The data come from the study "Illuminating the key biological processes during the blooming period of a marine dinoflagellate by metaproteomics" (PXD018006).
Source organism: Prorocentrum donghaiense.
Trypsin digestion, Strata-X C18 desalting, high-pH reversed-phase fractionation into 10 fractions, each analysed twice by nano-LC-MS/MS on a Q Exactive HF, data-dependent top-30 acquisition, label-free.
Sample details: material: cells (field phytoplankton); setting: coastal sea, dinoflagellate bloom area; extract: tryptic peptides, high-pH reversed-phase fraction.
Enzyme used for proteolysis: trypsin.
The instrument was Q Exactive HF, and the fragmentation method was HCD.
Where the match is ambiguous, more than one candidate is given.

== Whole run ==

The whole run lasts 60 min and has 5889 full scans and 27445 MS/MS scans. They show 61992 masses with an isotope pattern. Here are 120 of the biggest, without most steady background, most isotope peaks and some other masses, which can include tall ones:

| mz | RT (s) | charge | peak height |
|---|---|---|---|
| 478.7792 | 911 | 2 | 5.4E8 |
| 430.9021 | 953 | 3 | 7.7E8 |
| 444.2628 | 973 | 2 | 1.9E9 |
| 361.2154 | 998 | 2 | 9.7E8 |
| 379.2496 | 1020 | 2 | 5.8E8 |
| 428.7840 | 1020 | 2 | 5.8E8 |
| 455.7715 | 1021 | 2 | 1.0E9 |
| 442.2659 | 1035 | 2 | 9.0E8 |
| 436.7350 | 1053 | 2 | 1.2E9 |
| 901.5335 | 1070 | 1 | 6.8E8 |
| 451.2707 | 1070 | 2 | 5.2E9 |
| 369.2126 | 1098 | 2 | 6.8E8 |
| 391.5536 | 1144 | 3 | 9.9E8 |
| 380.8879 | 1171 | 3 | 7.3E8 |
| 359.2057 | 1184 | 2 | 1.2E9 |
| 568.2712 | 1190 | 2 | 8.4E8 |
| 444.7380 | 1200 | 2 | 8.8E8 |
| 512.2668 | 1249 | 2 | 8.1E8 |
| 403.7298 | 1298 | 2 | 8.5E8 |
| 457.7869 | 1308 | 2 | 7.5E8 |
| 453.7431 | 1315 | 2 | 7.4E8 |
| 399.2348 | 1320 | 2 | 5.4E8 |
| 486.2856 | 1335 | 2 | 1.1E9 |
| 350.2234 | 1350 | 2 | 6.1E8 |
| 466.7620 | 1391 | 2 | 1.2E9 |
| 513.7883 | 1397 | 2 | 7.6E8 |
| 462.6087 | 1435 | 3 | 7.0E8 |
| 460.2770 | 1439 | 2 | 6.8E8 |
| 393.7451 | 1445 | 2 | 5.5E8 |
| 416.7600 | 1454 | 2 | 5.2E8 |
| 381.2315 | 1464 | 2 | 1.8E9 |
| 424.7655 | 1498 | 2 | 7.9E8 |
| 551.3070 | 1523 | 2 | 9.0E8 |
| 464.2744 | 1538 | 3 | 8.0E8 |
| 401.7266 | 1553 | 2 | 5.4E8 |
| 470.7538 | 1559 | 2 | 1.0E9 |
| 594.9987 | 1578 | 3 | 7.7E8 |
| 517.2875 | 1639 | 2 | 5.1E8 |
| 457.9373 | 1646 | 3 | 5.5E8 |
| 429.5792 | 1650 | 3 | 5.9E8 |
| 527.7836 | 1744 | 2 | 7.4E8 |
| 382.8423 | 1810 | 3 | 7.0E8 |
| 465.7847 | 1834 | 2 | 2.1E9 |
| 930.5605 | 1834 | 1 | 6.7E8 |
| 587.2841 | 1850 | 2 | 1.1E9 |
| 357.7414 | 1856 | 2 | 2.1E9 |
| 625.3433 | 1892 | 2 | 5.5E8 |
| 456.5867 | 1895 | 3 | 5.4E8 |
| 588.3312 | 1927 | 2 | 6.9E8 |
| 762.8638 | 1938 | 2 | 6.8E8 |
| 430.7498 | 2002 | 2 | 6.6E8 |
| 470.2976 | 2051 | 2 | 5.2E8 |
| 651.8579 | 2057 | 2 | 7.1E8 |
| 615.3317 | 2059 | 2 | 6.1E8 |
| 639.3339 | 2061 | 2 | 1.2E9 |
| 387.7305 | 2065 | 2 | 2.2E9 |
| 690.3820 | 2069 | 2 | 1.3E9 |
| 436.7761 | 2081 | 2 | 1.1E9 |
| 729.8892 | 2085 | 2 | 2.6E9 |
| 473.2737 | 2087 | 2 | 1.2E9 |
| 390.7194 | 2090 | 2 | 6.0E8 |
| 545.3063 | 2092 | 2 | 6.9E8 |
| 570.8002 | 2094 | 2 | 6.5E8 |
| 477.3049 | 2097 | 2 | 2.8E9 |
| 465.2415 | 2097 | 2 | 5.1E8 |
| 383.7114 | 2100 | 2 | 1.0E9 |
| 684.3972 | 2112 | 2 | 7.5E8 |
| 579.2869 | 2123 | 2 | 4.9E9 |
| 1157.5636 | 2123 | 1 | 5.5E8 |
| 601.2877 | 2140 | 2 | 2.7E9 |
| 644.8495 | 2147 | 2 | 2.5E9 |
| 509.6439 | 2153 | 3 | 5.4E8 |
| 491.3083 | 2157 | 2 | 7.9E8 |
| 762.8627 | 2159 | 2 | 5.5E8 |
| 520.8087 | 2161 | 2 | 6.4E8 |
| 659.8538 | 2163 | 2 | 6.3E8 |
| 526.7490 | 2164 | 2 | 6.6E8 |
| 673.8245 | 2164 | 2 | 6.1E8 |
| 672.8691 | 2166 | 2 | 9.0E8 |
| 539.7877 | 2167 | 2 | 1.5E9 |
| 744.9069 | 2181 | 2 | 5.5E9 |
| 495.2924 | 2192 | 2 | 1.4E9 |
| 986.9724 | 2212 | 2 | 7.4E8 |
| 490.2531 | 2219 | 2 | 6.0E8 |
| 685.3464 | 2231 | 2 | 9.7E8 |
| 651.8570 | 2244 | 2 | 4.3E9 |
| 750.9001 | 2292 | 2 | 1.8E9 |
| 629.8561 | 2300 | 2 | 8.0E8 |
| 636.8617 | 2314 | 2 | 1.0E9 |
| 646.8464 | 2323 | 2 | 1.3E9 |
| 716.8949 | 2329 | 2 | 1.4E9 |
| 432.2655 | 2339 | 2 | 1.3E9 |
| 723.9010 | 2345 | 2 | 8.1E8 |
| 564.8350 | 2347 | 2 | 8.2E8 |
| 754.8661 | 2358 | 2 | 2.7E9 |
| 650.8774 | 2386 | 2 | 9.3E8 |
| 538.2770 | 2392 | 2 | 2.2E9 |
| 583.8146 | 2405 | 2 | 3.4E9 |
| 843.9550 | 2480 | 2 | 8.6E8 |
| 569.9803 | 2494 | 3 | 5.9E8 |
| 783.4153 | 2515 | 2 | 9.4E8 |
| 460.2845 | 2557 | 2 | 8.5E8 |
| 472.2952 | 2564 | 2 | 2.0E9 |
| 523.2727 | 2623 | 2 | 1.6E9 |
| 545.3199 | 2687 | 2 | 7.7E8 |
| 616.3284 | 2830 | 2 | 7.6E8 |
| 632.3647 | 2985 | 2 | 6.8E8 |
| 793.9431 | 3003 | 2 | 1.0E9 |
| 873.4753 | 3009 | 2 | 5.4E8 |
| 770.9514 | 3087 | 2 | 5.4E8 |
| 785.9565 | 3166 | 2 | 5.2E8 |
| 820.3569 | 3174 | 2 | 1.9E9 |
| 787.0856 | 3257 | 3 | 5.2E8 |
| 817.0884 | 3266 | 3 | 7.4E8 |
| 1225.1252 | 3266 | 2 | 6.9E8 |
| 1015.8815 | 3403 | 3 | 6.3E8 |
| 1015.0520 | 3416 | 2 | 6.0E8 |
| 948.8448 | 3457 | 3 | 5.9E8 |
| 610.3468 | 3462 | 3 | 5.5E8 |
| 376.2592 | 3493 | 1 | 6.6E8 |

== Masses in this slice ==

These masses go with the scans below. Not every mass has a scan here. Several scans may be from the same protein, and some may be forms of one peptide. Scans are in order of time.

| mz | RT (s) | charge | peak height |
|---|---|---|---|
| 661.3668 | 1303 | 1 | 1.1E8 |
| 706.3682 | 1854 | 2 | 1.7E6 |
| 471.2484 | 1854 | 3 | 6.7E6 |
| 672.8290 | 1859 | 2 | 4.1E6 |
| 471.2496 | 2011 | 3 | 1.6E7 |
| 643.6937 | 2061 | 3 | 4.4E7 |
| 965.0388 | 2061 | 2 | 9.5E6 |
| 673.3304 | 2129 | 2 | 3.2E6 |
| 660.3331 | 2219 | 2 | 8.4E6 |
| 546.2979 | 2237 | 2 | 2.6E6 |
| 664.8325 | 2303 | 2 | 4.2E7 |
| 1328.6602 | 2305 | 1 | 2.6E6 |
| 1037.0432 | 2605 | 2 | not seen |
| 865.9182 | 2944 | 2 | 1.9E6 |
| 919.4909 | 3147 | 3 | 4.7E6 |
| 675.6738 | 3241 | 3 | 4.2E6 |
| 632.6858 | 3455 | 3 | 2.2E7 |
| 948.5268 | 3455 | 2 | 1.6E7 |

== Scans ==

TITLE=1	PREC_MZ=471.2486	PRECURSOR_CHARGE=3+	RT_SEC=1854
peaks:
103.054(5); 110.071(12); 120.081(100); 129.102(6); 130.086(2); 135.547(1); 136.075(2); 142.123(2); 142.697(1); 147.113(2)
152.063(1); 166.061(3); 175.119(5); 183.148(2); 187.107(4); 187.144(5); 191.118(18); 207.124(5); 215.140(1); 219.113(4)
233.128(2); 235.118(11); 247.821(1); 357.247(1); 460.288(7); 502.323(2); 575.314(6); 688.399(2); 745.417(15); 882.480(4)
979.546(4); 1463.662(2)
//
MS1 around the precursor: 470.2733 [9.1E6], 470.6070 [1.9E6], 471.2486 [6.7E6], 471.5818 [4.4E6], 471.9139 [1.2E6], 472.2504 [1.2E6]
Shortlist:
  FADVPHGLDAITR (99%)
Protein: Uncharacterized protein (PCOR1329_LOCUS78435, A0ABN9XSB6, Prorocentrum cordatum)
Marked peaks:
* 120.081 = imm F
* 191.118 = a2
* 745.417 = y7
* 110.071 = imm H
* 235.118 = int PH
* 460.288 = y4
* 575.314 = y5
* 175.119 = y1
* 207.124 = int PH-CO
* 187.144 = int IT-CO
* 219.113 = b2
* 882.480 = y8
* 688.399 = y6
* 215.140 = int IT

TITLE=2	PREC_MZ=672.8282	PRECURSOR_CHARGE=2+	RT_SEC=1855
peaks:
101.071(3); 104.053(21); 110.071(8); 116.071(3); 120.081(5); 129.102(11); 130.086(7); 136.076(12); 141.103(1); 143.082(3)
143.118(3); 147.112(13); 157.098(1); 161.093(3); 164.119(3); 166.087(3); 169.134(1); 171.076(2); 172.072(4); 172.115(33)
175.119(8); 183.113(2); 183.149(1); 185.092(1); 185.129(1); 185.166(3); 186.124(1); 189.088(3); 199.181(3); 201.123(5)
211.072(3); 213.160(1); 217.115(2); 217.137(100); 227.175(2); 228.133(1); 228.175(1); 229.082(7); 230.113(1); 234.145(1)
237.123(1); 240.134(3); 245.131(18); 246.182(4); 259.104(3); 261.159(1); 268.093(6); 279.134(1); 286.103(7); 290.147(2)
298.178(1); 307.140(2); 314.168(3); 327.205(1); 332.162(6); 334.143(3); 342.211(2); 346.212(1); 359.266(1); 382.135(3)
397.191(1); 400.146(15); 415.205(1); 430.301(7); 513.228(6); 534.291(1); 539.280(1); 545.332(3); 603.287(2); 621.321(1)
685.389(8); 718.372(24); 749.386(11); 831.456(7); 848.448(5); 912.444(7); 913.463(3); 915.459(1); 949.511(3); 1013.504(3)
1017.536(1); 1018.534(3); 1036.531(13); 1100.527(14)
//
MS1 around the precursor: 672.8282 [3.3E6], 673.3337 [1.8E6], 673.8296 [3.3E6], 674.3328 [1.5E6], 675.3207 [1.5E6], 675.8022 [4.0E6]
Shortlist:
  MISTYGM[Oxidation]DALVK (99%)
Protein: 60S acidic ribosomal protein P1 (PCOR1329_LOCUS34734, A0ABN9T1T1, Prorocentrum cordatum)
Marked peaks:
* 217.137 = a2
* 104.053 = imm M
* 245.131 = b2
* 1100.527 = y10
* 1036.531 = y10-CH4SO
* 147.112 = y1
* 136.076 = imm Y
* 129.102 = y1-H2O
* 749.386 = y7
* 685.389 = y7-CH4SO
* 430.301 = y4
* 912.444 = y8
* 130.086 = y1-NH3
* 332.162 = b3
* 848.448 = y8-CH4SO
* 201.123 = int IS
* 246.182 = y2
* 185.166 = int LV-CO
* 189.088 = int ST
* 1013.504 = y9
* 161.093 = int ST-CO
* 545.332 = y5
* 183.113 = int IS-H2O
* 171.076 = int ST-H2O
* 359.266 = y3
* 185.129 = int AL
* 213.160 = int LV
* 415.205 = b4-H2O

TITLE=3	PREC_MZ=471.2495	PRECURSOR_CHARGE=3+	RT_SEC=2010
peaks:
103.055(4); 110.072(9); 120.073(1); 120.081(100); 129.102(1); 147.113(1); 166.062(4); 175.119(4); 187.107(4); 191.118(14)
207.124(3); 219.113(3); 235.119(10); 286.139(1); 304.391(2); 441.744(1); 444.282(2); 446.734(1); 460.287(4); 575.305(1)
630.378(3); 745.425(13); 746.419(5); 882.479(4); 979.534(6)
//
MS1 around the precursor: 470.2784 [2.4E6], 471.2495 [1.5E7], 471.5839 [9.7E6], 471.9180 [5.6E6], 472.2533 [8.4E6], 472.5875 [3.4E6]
The same precursor as scan 1, but 3 min later. The peaks in common include scan 1's b2, y1, y4, y7 and y8.
Shortlist:
  FADVPHGLDAITR (99%)
Protein: Uncharacterized protein (PCOR1329_LOCUS78435, A0ABN9XSB6, Prorocentrum cordatum)
Marked peaks:
* 120.081 = imm F
* 191.118 = a2
* 745.425 = y7
* 235.119 = int PH
* 110.072 = imm H
* 979.534 = y9
* 460.287 = y4
* 175.119 = y1
* 882.479 = y8
* 207.124 = int PH-CO
* 219.113 = b2
* 286.139 = int ADV
* 441.744 = y8++

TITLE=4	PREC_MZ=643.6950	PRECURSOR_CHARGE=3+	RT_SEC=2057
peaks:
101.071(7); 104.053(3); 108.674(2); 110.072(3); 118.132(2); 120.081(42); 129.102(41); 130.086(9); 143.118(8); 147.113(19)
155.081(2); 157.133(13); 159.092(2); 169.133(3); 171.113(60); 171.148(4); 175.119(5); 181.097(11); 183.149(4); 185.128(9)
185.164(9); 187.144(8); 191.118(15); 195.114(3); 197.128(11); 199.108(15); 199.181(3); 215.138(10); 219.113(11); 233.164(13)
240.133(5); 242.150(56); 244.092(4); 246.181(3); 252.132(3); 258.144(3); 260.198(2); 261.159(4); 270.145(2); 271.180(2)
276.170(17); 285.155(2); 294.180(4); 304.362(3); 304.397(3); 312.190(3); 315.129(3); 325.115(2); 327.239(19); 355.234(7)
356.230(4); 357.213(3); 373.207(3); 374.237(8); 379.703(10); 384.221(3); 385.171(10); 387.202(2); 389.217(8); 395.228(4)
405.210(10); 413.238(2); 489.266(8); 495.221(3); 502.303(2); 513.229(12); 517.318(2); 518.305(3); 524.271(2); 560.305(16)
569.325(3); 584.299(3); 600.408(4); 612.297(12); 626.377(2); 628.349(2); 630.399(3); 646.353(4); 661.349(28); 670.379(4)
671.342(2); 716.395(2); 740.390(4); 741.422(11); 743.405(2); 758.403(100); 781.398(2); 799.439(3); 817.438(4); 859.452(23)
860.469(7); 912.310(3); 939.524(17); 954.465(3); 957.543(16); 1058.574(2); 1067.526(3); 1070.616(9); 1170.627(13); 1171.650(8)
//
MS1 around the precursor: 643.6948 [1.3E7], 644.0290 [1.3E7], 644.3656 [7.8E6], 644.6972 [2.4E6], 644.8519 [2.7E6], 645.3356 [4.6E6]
Shortlist:
  LGAIFKEPTITPTADQVK (99%)
Protein: Uncharacterized protein (PCOR1329_LOCUS39480, A0ABN9TJC8, Prorocentrum cordatum)
Marked peaks:
* 758.403 = y7
* 171.113 = b2
* 242.150 = b3
* 120.081 = imm F
* 129.102 = y1-H2O
* 661.349 = y6
* 859.452 = y8
* 147.113 = y1
* 327.239 = a4
* 276.170 = int FK
* 939.524 = b9-H2O
* 957.543 = b9
* 560.305 = y5
* 199.108 = int PT
* 233.164 = int IF-CO
* 1170.627 = y11
* 157.133 = int AI-CO
* 513.229 = int PTADQ
* 612.297 = int PTADQV
* 197.128 = int TI-H2O
* 181.097 = int PT-H2O
* 741.422 = b7-H2O
* 405.210 = int FKE
* 379.703 = y7++
* 385.171 = int PTAD
* 215.138 = int TI
* 1070.616 = b10
* 130.086 = y1-NH3
* 185.128 = int AI
* 187.144 = int TI-CO
* 374.237 = y3
* 143.118 = a2
* 489.266 = y4
* 389.217 = int GAIF
* 355.234 = b4
* 101.071 = imm Q
* 240.133 = int KE-H2O
* 740.390 = y7-H2O
* 244.092 = int DQ
* 261.159 = int IF
* 356.230 = y3-H2O
* 294.180 = int PTI-H2O
* 246.181 = y2
* 252.132 = int PTA-H2O
* 312.190 = int PTI
* 315.129 = int ADQ
* 630.399 = b6
* 258.144 = int KE
* 357.213 = y3-NH3
* 270.145 = int PTA
* 413.238 = int PTIT
* 502.303 = b5
* 387.202 = int FKE-H2O

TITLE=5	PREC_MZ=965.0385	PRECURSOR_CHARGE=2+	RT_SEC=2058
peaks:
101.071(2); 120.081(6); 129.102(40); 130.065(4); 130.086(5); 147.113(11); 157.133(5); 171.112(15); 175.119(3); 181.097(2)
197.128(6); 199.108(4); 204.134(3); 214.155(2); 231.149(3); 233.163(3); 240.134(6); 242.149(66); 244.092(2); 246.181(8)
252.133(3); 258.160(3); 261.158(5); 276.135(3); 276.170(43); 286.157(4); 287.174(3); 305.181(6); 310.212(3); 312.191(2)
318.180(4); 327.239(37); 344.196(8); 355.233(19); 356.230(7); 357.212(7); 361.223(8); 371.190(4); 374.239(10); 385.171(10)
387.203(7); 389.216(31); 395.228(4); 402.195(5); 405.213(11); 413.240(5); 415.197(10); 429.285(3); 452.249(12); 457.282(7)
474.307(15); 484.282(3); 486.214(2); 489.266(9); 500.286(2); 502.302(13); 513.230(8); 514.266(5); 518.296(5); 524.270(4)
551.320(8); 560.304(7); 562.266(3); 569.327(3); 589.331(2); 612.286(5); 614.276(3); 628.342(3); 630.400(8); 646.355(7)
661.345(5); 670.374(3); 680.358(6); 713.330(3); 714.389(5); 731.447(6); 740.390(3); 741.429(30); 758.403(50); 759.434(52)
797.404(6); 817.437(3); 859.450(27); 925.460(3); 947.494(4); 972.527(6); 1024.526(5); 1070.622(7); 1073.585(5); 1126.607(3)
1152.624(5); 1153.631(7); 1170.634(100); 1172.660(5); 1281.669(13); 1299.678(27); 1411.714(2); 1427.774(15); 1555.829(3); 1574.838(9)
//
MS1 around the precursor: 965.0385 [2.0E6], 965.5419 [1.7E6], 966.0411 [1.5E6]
The same neutral mass as scan 4, at another charge and at about the same time. The peaks in common include scan 4's y2, y3, y4, y5, y6, y7, y8 and y11.
Shortlist:
  LGAIFKEPTITPTADQVK (99%)
Protein: Uncharacterized protein (PCOR1329_LOCUS39480, A0ABN9TJC8, Prorocentrum cordatum)
Marked peaks:
* 1170.634 = y11
* 242.149 = b3
* 759.434 = b7
* 758.403 = y7
* 276.170 = int FK
* 129.102 = y1-H2O
* 327.239 = a4
* 389.216 = int GAIF
* 741.429 = b7-H2O
* 859.450 = y8
* 1299.678 = y12
* 355.233 = b4
* 171.112 = b2
* 1427.774 = y13
* 474.307 = a5
* 502.302 = b5
* 1281.669 = y12-H2O
* 147.113 = y1
* 405.213 = int FKE
* 385.171 = int PTAD
* 374.239 = y3
* 1574.838 = y14
* 489.266 = y4
* 246.181 = y2
* 513.230 = int PTADQ
* 630.400 = b6
* 1153.631 = y11-H2O isotope
* 357.212 = y3-NH3
* 560.304 = y5
* 1070.622 = b10
* 356.230 = y3-H2O
* 387.203 = int FKE-H2O
* 972.527 = y9
* 120.081 = imm F
* 731.447 = a7
* 130.086 = y1-NH3
* 661.345 = y6
* 261.158 = int IF
* 1152.624 = y11-H2O
* 714.389 = y13++
* 1073.585 = y10
* 518.296 = int IFKE
* 413.240 = int PTIT
* 199.108 = int PT
* 371.190 = int TPTA
* 233.163 = int IF-CO
* 1555.829 = b15
* 740.390 = y7-H2O
* 244.092 = int DQ
* 101.071 = imm Q
* 312.191 = int PTI
* 181.097 = int PT-H2O
* 214.155 = a3

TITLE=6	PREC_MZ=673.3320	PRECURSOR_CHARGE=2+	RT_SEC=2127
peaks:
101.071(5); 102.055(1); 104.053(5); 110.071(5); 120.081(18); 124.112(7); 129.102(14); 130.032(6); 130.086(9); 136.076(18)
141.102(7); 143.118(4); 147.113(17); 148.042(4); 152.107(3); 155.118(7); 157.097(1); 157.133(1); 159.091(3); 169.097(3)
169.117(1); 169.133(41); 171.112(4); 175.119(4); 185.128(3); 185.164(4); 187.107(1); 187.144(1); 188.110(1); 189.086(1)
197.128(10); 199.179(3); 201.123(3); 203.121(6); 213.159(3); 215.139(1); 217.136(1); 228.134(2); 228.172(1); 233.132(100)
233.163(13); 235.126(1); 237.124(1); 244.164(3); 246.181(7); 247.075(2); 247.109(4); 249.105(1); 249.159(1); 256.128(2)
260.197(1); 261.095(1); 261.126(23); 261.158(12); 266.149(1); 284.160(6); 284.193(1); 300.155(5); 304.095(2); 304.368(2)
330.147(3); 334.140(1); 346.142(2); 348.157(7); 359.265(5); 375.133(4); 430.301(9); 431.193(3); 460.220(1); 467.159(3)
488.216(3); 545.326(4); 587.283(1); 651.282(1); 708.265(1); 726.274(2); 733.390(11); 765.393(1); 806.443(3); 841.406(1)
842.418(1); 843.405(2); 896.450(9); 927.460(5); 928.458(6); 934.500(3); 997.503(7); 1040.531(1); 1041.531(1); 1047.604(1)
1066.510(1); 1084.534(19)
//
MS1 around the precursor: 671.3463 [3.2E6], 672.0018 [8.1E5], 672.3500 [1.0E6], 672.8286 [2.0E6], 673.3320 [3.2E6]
Shortlist:
  M[Oxidation]ISTYGMDALVK via the M+1 peak (99%)
Protein: 60S acidic ribosomal protein P1 (PCOR1329_LOCUS34734, A0ABN9T1T1, Prorocentrum cordatum)
Marked peaks:
* 233.132 = a2
* 261.126 = b2
* 1084.534 = y10
* 136.076 = imm Y
* 147.113 = y1
* 129.102 = y1-H2O
* 733.390 = y7
* 197.128 = b2-CH4SO
* 130.086 = y1-NH3
* 430.301 = y4
* 896.450 = y8
* 997.503 = y9
* 348.157 = b3
* 246.181 = y2
* 284.160 = b3-CH4SO
* 104.053 = imm M
* 359.265 = y3
* 300.155 = int DAL
* 545.326 = y5
* 185.164 = int LV-CO
* 375.133 = int GMDA
* 330.147 = b3-H2O
* 431.193 = b4-H2O
* 467.159 = int YGMD
* 185.128 = int AL
* 201.123 = int IS
* 213.159 = int LV
* 304.095 = int GMD
* 247.075 = int MD
* 157.133 = int AL-CO
* 651.282 = b6-H2O
* 228.172 = y2-H2O
* 1066.510 = y10-H2O
* 189.086 = int ST

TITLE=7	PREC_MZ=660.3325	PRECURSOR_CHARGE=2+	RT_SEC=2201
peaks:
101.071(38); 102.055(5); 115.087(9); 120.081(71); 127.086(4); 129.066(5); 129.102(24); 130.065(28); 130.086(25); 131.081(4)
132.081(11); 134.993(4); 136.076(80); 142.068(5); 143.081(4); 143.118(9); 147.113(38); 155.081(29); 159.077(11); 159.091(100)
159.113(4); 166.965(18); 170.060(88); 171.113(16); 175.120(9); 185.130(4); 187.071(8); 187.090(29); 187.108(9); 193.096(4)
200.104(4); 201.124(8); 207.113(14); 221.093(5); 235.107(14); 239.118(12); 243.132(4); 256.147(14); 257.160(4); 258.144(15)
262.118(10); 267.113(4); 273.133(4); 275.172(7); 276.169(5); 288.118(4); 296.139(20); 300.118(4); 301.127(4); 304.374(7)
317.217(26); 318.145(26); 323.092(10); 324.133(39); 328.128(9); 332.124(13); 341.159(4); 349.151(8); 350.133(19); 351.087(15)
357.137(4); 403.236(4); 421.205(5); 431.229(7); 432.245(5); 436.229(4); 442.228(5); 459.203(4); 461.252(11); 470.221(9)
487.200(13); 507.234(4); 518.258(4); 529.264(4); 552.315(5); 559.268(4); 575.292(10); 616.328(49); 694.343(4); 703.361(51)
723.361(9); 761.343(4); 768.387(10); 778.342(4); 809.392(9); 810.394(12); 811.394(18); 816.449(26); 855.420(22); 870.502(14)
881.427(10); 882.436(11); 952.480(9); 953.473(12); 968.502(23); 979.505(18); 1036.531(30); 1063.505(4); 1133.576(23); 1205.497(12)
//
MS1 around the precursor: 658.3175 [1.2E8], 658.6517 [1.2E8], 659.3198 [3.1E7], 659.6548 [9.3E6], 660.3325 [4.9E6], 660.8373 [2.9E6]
Shortlist:
  WPGYLSPSDGIK (99%)
Protein: Uncharacterized protein (PCOR1329_LOCUS78435, A0ABN9XSB6, Prorocentrum cordatum)
Marked peaks:
* 159.091 = imm W
* 136.076 = imm Y
* 703.361 = y7
* 616.328 = y6
* 147.113 = y1
* 1036.531 = y10
* 318.145 = int PGY
* 816.449 = y8
* 317.217 = y3
* 130.086 = y1-NH3
* 129.102 = y1-H2O
* 1133.576 = y11
* 979.505 = y9
* 256.147 = a2
* 470.221 = int PSDGI
* 431.229 = int PGYL
* 432.245 = y4
* 421.205 = int GYLS
* 518.258 = int PGYLS
* 357.137 = int PSDG
* 300.118 = int PSD
* 341.159 = b3

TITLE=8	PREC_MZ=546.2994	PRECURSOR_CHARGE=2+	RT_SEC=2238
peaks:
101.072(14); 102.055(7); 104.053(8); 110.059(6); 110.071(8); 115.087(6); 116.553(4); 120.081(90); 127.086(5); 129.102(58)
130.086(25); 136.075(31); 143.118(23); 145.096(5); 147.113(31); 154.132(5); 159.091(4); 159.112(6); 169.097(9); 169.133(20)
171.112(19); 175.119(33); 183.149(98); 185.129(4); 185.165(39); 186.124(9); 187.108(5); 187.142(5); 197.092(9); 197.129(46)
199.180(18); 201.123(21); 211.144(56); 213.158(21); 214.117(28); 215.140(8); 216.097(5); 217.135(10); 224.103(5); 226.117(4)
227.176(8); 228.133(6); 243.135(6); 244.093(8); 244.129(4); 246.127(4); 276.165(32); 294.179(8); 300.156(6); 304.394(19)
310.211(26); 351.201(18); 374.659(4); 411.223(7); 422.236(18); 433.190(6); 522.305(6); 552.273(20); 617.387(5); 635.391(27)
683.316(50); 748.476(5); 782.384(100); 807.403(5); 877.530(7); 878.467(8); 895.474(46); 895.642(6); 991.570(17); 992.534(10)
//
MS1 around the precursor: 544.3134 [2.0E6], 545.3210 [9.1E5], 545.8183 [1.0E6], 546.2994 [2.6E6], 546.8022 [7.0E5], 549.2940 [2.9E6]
Shortlist:
  VPIVMFETR (99%)
Protein: Poly(A) RNA polymerase mitochondrial-like central palm domain-containing protein (PCOR1329_LOCUS73429, A0ABN9X8Z8, Prorocentrum cordatum)
Marked peaks:
* 782.384 = y6
* 120.081 = imm F
* 683.316 = y5
* 895.474 = y7
* 197.129 = b2
* 175.119 = y1
* 276.165 = y2
* 310.211 = b3
* 169.133 = a2
* 552.273 = y4
* 992.534 = y8
* 104.053 = imm M
* 102.055 = imm E
* 522.305 = b5-H2O

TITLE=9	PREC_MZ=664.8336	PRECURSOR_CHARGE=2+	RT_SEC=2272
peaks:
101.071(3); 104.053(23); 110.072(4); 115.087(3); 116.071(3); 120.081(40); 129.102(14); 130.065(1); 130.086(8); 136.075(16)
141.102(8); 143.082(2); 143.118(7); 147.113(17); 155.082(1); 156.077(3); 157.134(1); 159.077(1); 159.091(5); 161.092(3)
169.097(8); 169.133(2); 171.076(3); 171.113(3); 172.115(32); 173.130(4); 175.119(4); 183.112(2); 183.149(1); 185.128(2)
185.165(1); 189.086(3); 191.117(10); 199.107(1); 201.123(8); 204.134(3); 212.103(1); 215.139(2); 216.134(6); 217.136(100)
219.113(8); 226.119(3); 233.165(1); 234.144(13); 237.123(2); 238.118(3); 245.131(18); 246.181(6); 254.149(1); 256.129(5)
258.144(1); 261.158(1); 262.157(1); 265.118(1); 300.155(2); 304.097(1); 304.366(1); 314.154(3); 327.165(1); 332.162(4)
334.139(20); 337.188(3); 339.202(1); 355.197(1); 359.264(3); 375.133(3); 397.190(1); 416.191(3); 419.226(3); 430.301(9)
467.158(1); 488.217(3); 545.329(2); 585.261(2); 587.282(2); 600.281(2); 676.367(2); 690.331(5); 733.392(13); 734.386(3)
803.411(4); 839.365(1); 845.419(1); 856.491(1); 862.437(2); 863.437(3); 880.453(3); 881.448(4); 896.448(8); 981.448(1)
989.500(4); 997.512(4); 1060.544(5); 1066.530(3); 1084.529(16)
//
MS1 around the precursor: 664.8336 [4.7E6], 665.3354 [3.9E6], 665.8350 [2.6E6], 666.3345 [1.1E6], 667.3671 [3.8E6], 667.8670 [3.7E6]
Compared with scan 2, this peptide measures about 15.99 Da lighter. Shared peaks include that scan's b2, b3, y1, y2, y3, y4 and y5. Moved by the same mass: that scan's y7 to 733.392, y8 to 896.448, y10 to 1084.529.
Shortlist:
  MISTYGMDALVK (99%)
Protein: 60S acidic ribosomal protein P1 (PCOR1329_LOCUS34734, A0ABN9T1T1, Prorocentrum cordatum)
Marked peaks:
* 217.136 = a2
* 104.053 = imm M
* 245.131 = b2
* 147.113 = y1
* 1084.529 = y10
* 136.075 = imm Y
* 129.102 = y1-H2O
* 733.392 = y7
* 430.301 = y4
* 201.123 = int IS
* 896.448 = y8
* 130.086 = y1-NH3
* 246.181 = y2
* 332.162 = b3
* 161.092 = int ST-CO
* 1066.530 = y10-H2O
* 375.133 = int GMDA
* 359.264 = y3
* 189.086 = int ST
* 314.154 = b3-H2O
* 171.076 = int ST-H2O
* 300.155 = int DAL
* 185.128 = int AL
* 545.329 = y5
* 183.112 = int IS-H2O
* 237.123 = int TY-CO
* 676.367 = y6
* 467.158 = int YGMD
* 157.134 = int AL-CO
* 304.097 = int GMD
* 265.118 = int TY

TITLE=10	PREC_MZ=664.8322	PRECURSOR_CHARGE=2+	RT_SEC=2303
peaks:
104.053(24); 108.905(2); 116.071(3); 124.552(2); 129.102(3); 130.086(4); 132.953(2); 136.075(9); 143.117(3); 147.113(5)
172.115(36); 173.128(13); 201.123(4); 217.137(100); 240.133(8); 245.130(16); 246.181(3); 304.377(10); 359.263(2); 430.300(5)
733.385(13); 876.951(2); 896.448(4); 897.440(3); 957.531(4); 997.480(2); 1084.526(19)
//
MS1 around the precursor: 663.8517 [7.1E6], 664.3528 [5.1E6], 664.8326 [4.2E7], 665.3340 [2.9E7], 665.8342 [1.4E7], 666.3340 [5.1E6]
Same precursor as scan 9. The peaks in common include scan 9's b2, y1, y2, y3, y4, y7, y8 and y10.
Shortlist:
  MISTYGMDALVK (99%)
Protein: 60S acidic ribosomal protein P1 (PCOR1329_LOCUS34734, A0ABN9T1T1, Prorocentrum cordatum)
Marked peaks:
* 217.137 = a2
* 104.053 = imm M
* 1084.526 = y10
* 245.130 = b2
* 173.128 = int IS-CO
* 733.385 = y7
* 136.075 = imm Y
* 430.300 = y4
* 147.113 = y1
* 201.123 = int IS
* 896.448 = y8
* 130.086 = y1-NH3
* 246.181 = y2
* 129.102 = y1-H2O
* 359.263 = y3

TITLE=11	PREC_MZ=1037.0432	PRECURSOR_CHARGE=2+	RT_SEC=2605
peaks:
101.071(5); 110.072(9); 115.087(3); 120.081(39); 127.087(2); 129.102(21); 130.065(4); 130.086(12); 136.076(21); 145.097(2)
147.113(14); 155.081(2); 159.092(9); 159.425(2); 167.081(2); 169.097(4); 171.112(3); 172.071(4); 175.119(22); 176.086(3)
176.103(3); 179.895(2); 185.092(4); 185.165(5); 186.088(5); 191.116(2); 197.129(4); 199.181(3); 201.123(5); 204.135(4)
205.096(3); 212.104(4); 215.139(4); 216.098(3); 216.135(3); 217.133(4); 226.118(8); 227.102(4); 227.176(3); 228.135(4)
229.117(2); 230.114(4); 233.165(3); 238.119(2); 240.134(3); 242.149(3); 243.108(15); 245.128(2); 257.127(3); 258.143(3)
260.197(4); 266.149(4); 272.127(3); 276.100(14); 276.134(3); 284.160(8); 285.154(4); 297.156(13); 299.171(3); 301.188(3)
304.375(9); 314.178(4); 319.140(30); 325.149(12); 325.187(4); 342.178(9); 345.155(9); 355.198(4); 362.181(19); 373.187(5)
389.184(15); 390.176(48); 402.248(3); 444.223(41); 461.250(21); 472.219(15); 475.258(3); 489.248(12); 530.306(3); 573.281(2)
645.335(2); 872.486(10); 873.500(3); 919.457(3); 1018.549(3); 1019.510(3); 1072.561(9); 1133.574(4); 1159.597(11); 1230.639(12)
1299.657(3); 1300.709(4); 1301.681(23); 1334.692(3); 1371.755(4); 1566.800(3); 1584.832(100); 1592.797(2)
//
Shortlist:
  FGNAVPSVAASAETQLQNIR (99%)
Protein: RNase H type-1 domain-containing protein (PCOR1329_LOCUS18, A0ABN9P820, Prorocentrum cordatum)
Marked peaks:
* 1584.832 = y15
* 390.176 = b4
* 120.081 = imm F
* 319.140 = b3
* 1301.681 = y12
* 175.119 = y1
* 461.250 = a5
* 362.181 = a4
* 472.219 = b5-NH3
* 243.108 = int QN
* 489.248 = b5
* 1230.639 = y11
* 1159.597 = y10
* 872.486 = y7
* 342.178 = int GNAV
* 1072.561 = b12
* 284.160 = int VPS
* 101.071 = imm Q
* 186.088 = int NA
* 185.092 = int PS
* 197.129 = int VP
* 228.135 = int NI
* 355.198 = int AVPS
* 172.071 = int GN
* 230.114 = int TQ
* 266.149 = int VPS-H2O
* 212.104 = int TQ-H2O
* 285.154 = int NAV
* 171.112 = int AV
* 205.096 = b2
* 1566.800 = y15-H2O
* 530.306 = y4
* 242.149 = int QL
* 258.143 = int SVA
* 402.248 = y3
* 240.134 = int SVA-H2O
* 167.081 = int PS-H2O

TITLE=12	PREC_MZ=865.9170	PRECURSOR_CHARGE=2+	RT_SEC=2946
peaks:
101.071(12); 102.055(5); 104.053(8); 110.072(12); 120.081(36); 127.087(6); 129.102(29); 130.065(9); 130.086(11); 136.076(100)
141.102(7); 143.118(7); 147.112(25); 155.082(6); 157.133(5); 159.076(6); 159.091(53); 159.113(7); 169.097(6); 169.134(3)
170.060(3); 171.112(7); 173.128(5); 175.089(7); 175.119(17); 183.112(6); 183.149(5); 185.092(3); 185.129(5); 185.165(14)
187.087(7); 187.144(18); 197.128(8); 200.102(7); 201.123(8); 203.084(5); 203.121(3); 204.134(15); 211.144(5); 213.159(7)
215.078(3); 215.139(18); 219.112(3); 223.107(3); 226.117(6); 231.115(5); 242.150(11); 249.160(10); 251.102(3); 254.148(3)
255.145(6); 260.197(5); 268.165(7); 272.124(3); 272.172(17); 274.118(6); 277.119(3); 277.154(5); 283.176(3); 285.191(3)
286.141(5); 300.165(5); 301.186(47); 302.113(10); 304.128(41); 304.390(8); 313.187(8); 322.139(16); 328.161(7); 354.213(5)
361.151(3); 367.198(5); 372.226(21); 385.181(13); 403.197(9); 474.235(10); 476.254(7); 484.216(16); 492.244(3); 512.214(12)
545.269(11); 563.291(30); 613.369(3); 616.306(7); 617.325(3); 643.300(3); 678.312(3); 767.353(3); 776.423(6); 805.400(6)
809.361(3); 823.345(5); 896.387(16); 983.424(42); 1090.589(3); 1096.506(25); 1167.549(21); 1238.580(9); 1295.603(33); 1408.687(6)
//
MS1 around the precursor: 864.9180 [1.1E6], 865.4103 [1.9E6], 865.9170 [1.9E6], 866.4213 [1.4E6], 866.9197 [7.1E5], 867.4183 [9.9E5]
Shortlist:
  ASYLGAAISSMDSGFPR via the M+1 peak (99%)
Protein: WGR domain-containing protein (PCOR1329_LOCUS7921, A0ABN9Q1G7, Prorocentrum cordatum)
Marked peaks:
* 136.076 = imm Y
* 983.424 = y9
* 304.128 = b3-H2O
* 120.081 = imm F
* 1295.603 = y13
* 1096.506 = y10
* 175.119 = y1
* 272.172 = y2
* 896.387 = y8
* 322.139 = b3
* 545.269 = b6-H2O
* 242.150 = int LGA
* 249.160 = int YL-CO
* 474.235 = b5-H2O
* 1238.580 = y12
* 104.053 = imm M
* 201.123 = int IS
* 313.187 = int LGAA
* 200.102 = int GAA
* 143.118 = int LG-CO
* 616.306 = b7-H2O
* 171.112 = int LG
* 255.145 = y2-NH3
* 159.076 = b2
* 183.112 = int IS-H2O
* 1408.687 = y14
* 173.128 = int IS-CO
* 157.133 = int AI-CO
* 185.129 = int AI
* 277.154 = int YL
* 223.107 = int SY-CO
* 492.244 = b5
* 809.361 = y7
* 251.102 = int SY

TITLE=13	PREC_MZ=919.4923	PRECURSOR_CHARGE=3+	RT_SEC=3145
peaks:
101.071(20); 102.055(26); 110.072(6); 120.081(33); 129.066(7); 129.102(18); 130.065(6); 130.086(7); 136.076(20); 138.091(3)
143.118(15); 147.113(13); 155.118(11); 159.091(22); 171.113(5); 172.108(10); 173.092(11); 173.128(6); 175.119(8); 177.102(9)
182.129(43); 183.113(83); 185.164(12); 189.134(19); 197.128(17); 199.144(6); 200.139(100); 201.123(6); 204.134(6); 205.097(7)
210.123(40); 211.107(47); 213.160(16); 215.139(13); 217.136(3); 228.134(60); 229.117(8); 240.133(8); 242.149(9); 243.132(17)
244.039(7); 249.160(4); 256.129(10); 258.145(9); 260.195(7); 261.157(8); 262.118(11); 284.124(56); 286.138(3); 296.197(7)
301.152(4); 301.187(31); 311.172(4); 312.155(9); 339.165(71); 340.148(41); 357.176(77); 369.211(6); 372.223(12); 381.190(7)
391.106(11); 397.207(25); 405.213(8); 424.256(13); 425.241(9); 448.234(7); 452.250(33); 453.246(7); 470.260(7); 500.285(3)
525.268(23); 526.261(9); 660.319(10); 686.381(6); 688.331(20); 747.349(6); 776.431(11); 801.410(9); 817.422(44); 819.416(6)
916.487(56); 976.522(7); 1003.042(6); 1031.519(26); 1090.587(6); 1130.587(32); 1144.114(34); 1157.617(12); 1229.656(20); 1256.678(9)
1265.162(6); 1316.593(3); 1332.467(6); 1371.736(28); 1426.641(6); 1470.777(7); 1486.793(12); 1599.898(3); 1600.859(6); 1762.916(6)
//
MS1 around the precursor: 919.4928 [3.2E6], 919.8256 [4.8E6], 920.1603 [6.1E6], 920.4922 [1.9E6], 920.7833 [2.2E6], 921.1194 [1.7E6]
Shortlist:
  AFPISQLAEIQRQGQWAALRSVMR (25%)
Marked peaks:
* 120.081 = imm F
* 102.055 = imm E
* 159.091 = imm W
* 101.071 = imm Q
* 372.223 = y6-H2O++
* 1256.678 = y11-H2O
* 175.119 = y1

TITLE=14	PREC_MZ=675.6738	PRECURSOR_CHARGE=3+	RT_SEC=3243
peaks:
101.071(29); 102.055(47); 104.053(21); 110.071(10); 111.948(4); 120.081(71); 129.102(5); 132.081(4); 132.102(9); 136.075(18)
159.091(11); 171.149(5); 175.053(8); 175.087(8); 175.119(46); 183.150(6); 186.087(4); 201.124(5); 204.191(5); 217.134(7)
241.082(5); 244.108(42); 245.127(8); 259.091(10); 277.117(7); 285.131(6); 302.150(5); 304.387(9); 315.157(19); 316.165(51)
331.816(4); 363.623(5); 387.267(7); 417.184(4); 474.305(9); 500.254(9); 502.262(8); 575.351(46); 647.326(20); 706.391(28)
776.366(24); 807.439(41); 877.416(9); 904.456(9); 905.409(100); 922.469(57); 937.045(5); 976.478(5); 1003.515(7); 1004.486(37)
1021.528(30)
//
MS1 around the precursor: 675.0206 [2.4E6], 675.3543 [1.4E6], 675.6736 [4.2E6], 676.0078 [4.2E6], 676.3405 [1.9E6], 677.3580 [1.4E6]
Shortlist: no confident match

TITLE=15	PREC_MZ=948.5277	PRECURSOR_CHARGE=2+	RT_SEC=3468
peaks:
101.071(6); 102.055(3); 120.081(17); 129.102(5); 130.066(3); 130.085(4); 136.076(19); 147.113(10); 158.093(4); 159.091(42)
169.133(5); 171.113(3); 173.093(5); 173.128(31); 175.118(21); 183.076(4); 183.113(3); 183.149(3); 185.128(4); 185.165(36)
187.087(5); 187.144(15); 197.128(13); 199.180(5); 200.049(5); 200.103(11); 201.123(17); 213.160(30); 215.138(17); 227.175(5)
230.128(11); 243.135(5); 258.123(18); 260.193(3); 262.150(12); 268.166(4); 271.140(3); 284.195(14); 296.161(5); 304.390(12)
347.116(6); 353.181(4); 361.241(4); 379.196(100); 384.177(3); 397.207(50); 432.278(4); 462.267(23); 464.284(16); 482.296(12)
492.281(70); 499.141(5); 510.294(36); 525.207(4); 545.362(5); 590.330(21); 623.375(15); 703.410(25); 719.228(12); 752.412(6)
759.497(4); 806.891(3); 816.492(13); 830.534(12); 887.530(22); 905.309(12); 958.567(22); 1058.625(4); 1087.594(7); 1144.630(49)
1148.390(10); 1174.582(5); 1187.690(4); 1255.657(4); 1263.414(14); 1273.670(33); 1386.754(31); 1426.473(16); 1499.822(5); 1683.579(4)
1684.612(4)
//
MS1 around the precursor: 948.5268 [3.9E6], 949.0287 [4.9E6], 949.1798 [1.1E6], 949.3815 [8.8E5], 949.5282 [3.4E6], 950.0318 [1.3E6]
Shortlist:
  [Gln->pyro-Glu]-QALTILEGEAALLQSLSR (99%)
Protein: Uncharacterized protein (PCOR1329_LOCUS34869, A0ABN9T2S8, Prorocentrum cordatum)
Marked peaks:
* 379.196 = b4-H2O
* 492.281 = b5-H2O
* 397.207 = b4
* 1144.630 = y11
* 510.294 = b5
* 1273.670 = y12
* 173.128 = int SL-CO
* 1386.754 = y13
* 703.410 = y6
* 462.267 = y4
* 958.567 = y9
* 887.530 = y8
* 175.118 = y1
* 590.330 = y5
* 201.123 = int SL
* 215.138 = int LT
* 623.375 = b6
* 187.144 = int LT-CO
* 816.492 = y7
* 197.128 = int LT-H2O
* 262.150 = y2
* 482.296 = a5
* 752.412 = b7
* 101.071 = imm Q
* 227.175 = int IL
* 243.135 = int LE
* 199.180 = int IL-CO
* 296.161 = b3
* 268.166 = a3
* 183.076 = b2
* 185.128 = int AL
* 158.093 = y1-NH3
* 1255.657 = y12-H2O
* 183.113 = int SL-H2O
* 102.055 = imm E

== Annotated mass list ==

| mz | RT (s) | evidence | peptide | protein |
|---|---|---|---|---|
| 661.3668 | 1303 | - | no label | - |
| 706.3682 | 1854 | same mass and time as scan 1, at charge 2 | FADVPHGLDAITR | Uncharacterized protein (A0ABN9XSB6) |
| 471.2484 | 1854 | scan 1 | FADVPHGLDAITR | Uncharacterized protein (A0ABN9XSB6) |
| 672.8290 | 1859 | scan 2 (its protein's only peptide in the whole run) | MISTYGM[Oxidation]DALVK | 60S acidic ribosomal protein P1 (A0ABN9T1T1) (rests on one peptide) |
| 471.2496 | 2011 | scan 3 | FADVPHGLDAITR | Uncharacterized protein (A0ABN9XSB6) |
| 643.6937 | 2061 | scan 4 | LGAIFKEPTITPTADQVK | Uncharacterized protein (A0ABN9TJC8) |
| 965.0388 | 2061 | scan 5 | LGAIFKEPTITPTADQVK | Uncharacterized protein (A0ABN9TJC8) |
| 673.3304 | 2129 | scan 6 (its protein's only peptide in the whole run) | M[Oxidation]ISTYGMDALVK via the M+1 peak | 60S acidic ribosomal protein P1 (A0ABN9T1T1) (rests on one peptide) |
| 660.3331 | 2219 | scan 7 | WPGYLSPSDGIK | Uncharacterized protein (A0ABN9XSB6) |
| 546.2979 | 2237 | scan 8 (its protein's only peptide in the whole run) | VPIVMFETR | Poly(A) RNA polymerase mitochondrial-like central palm domain-containing protein (A0ABN9X8Z8) (rests on one peptide) |
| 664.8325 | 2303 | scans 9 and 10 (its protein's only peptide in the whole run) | MISTYGMDALVK | 60S acidic ribosomal protein P1 (A0ABN9T1T1) (rests on one peptide) |
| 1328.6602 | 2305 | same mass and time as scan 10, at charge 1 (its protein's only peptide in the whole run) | MISTYGMDALVK | 60S acidic ribosomal protein P1 (A0ABN9T1T1) (rests on one peptide) |
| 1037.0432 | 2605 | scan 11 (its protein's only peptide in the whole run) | FGNAVPSVAASAETQLQNIR | RNase H type-1 domain-containing protein (A0ABN9P820) (rests on one peptide) |
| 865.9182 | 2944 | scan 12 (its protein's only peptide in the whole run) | ASYLGAAISSMDSGFPR via the M+1 peak | WGR domain-containing protein (A0ABN9Q1G7) (rests on one peptide) |
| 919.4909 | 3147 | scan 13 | AFPISQLAEIQRQGQWAALRSVMR (only a guess) | - |
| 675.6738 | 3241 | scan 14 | no label | - |
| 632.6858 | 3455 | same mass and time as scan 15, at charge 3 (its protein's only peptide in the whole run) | [Gln->pyro-Glu]-QALTILEGEAALLQSLSR | Uncharacterized protein (A0ABN9T2S8) (rests on one peptide) |
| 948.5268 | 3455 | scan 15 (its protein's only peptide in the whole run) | [Gln->pyro-Glu]-QALTILEGEAALLQSLSR | Uncharacterized protein (A0ABN9T2S8) (rests on one peptide) |

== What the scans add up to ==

- Scans 1, 3 and 7: 2 peptides of Uncharacterized protein (PCOR1329_LOCUS78435, A0ABN9XSB6, Prorocentrum cordatum). These scans cover residues 99-123 of its 506 residues.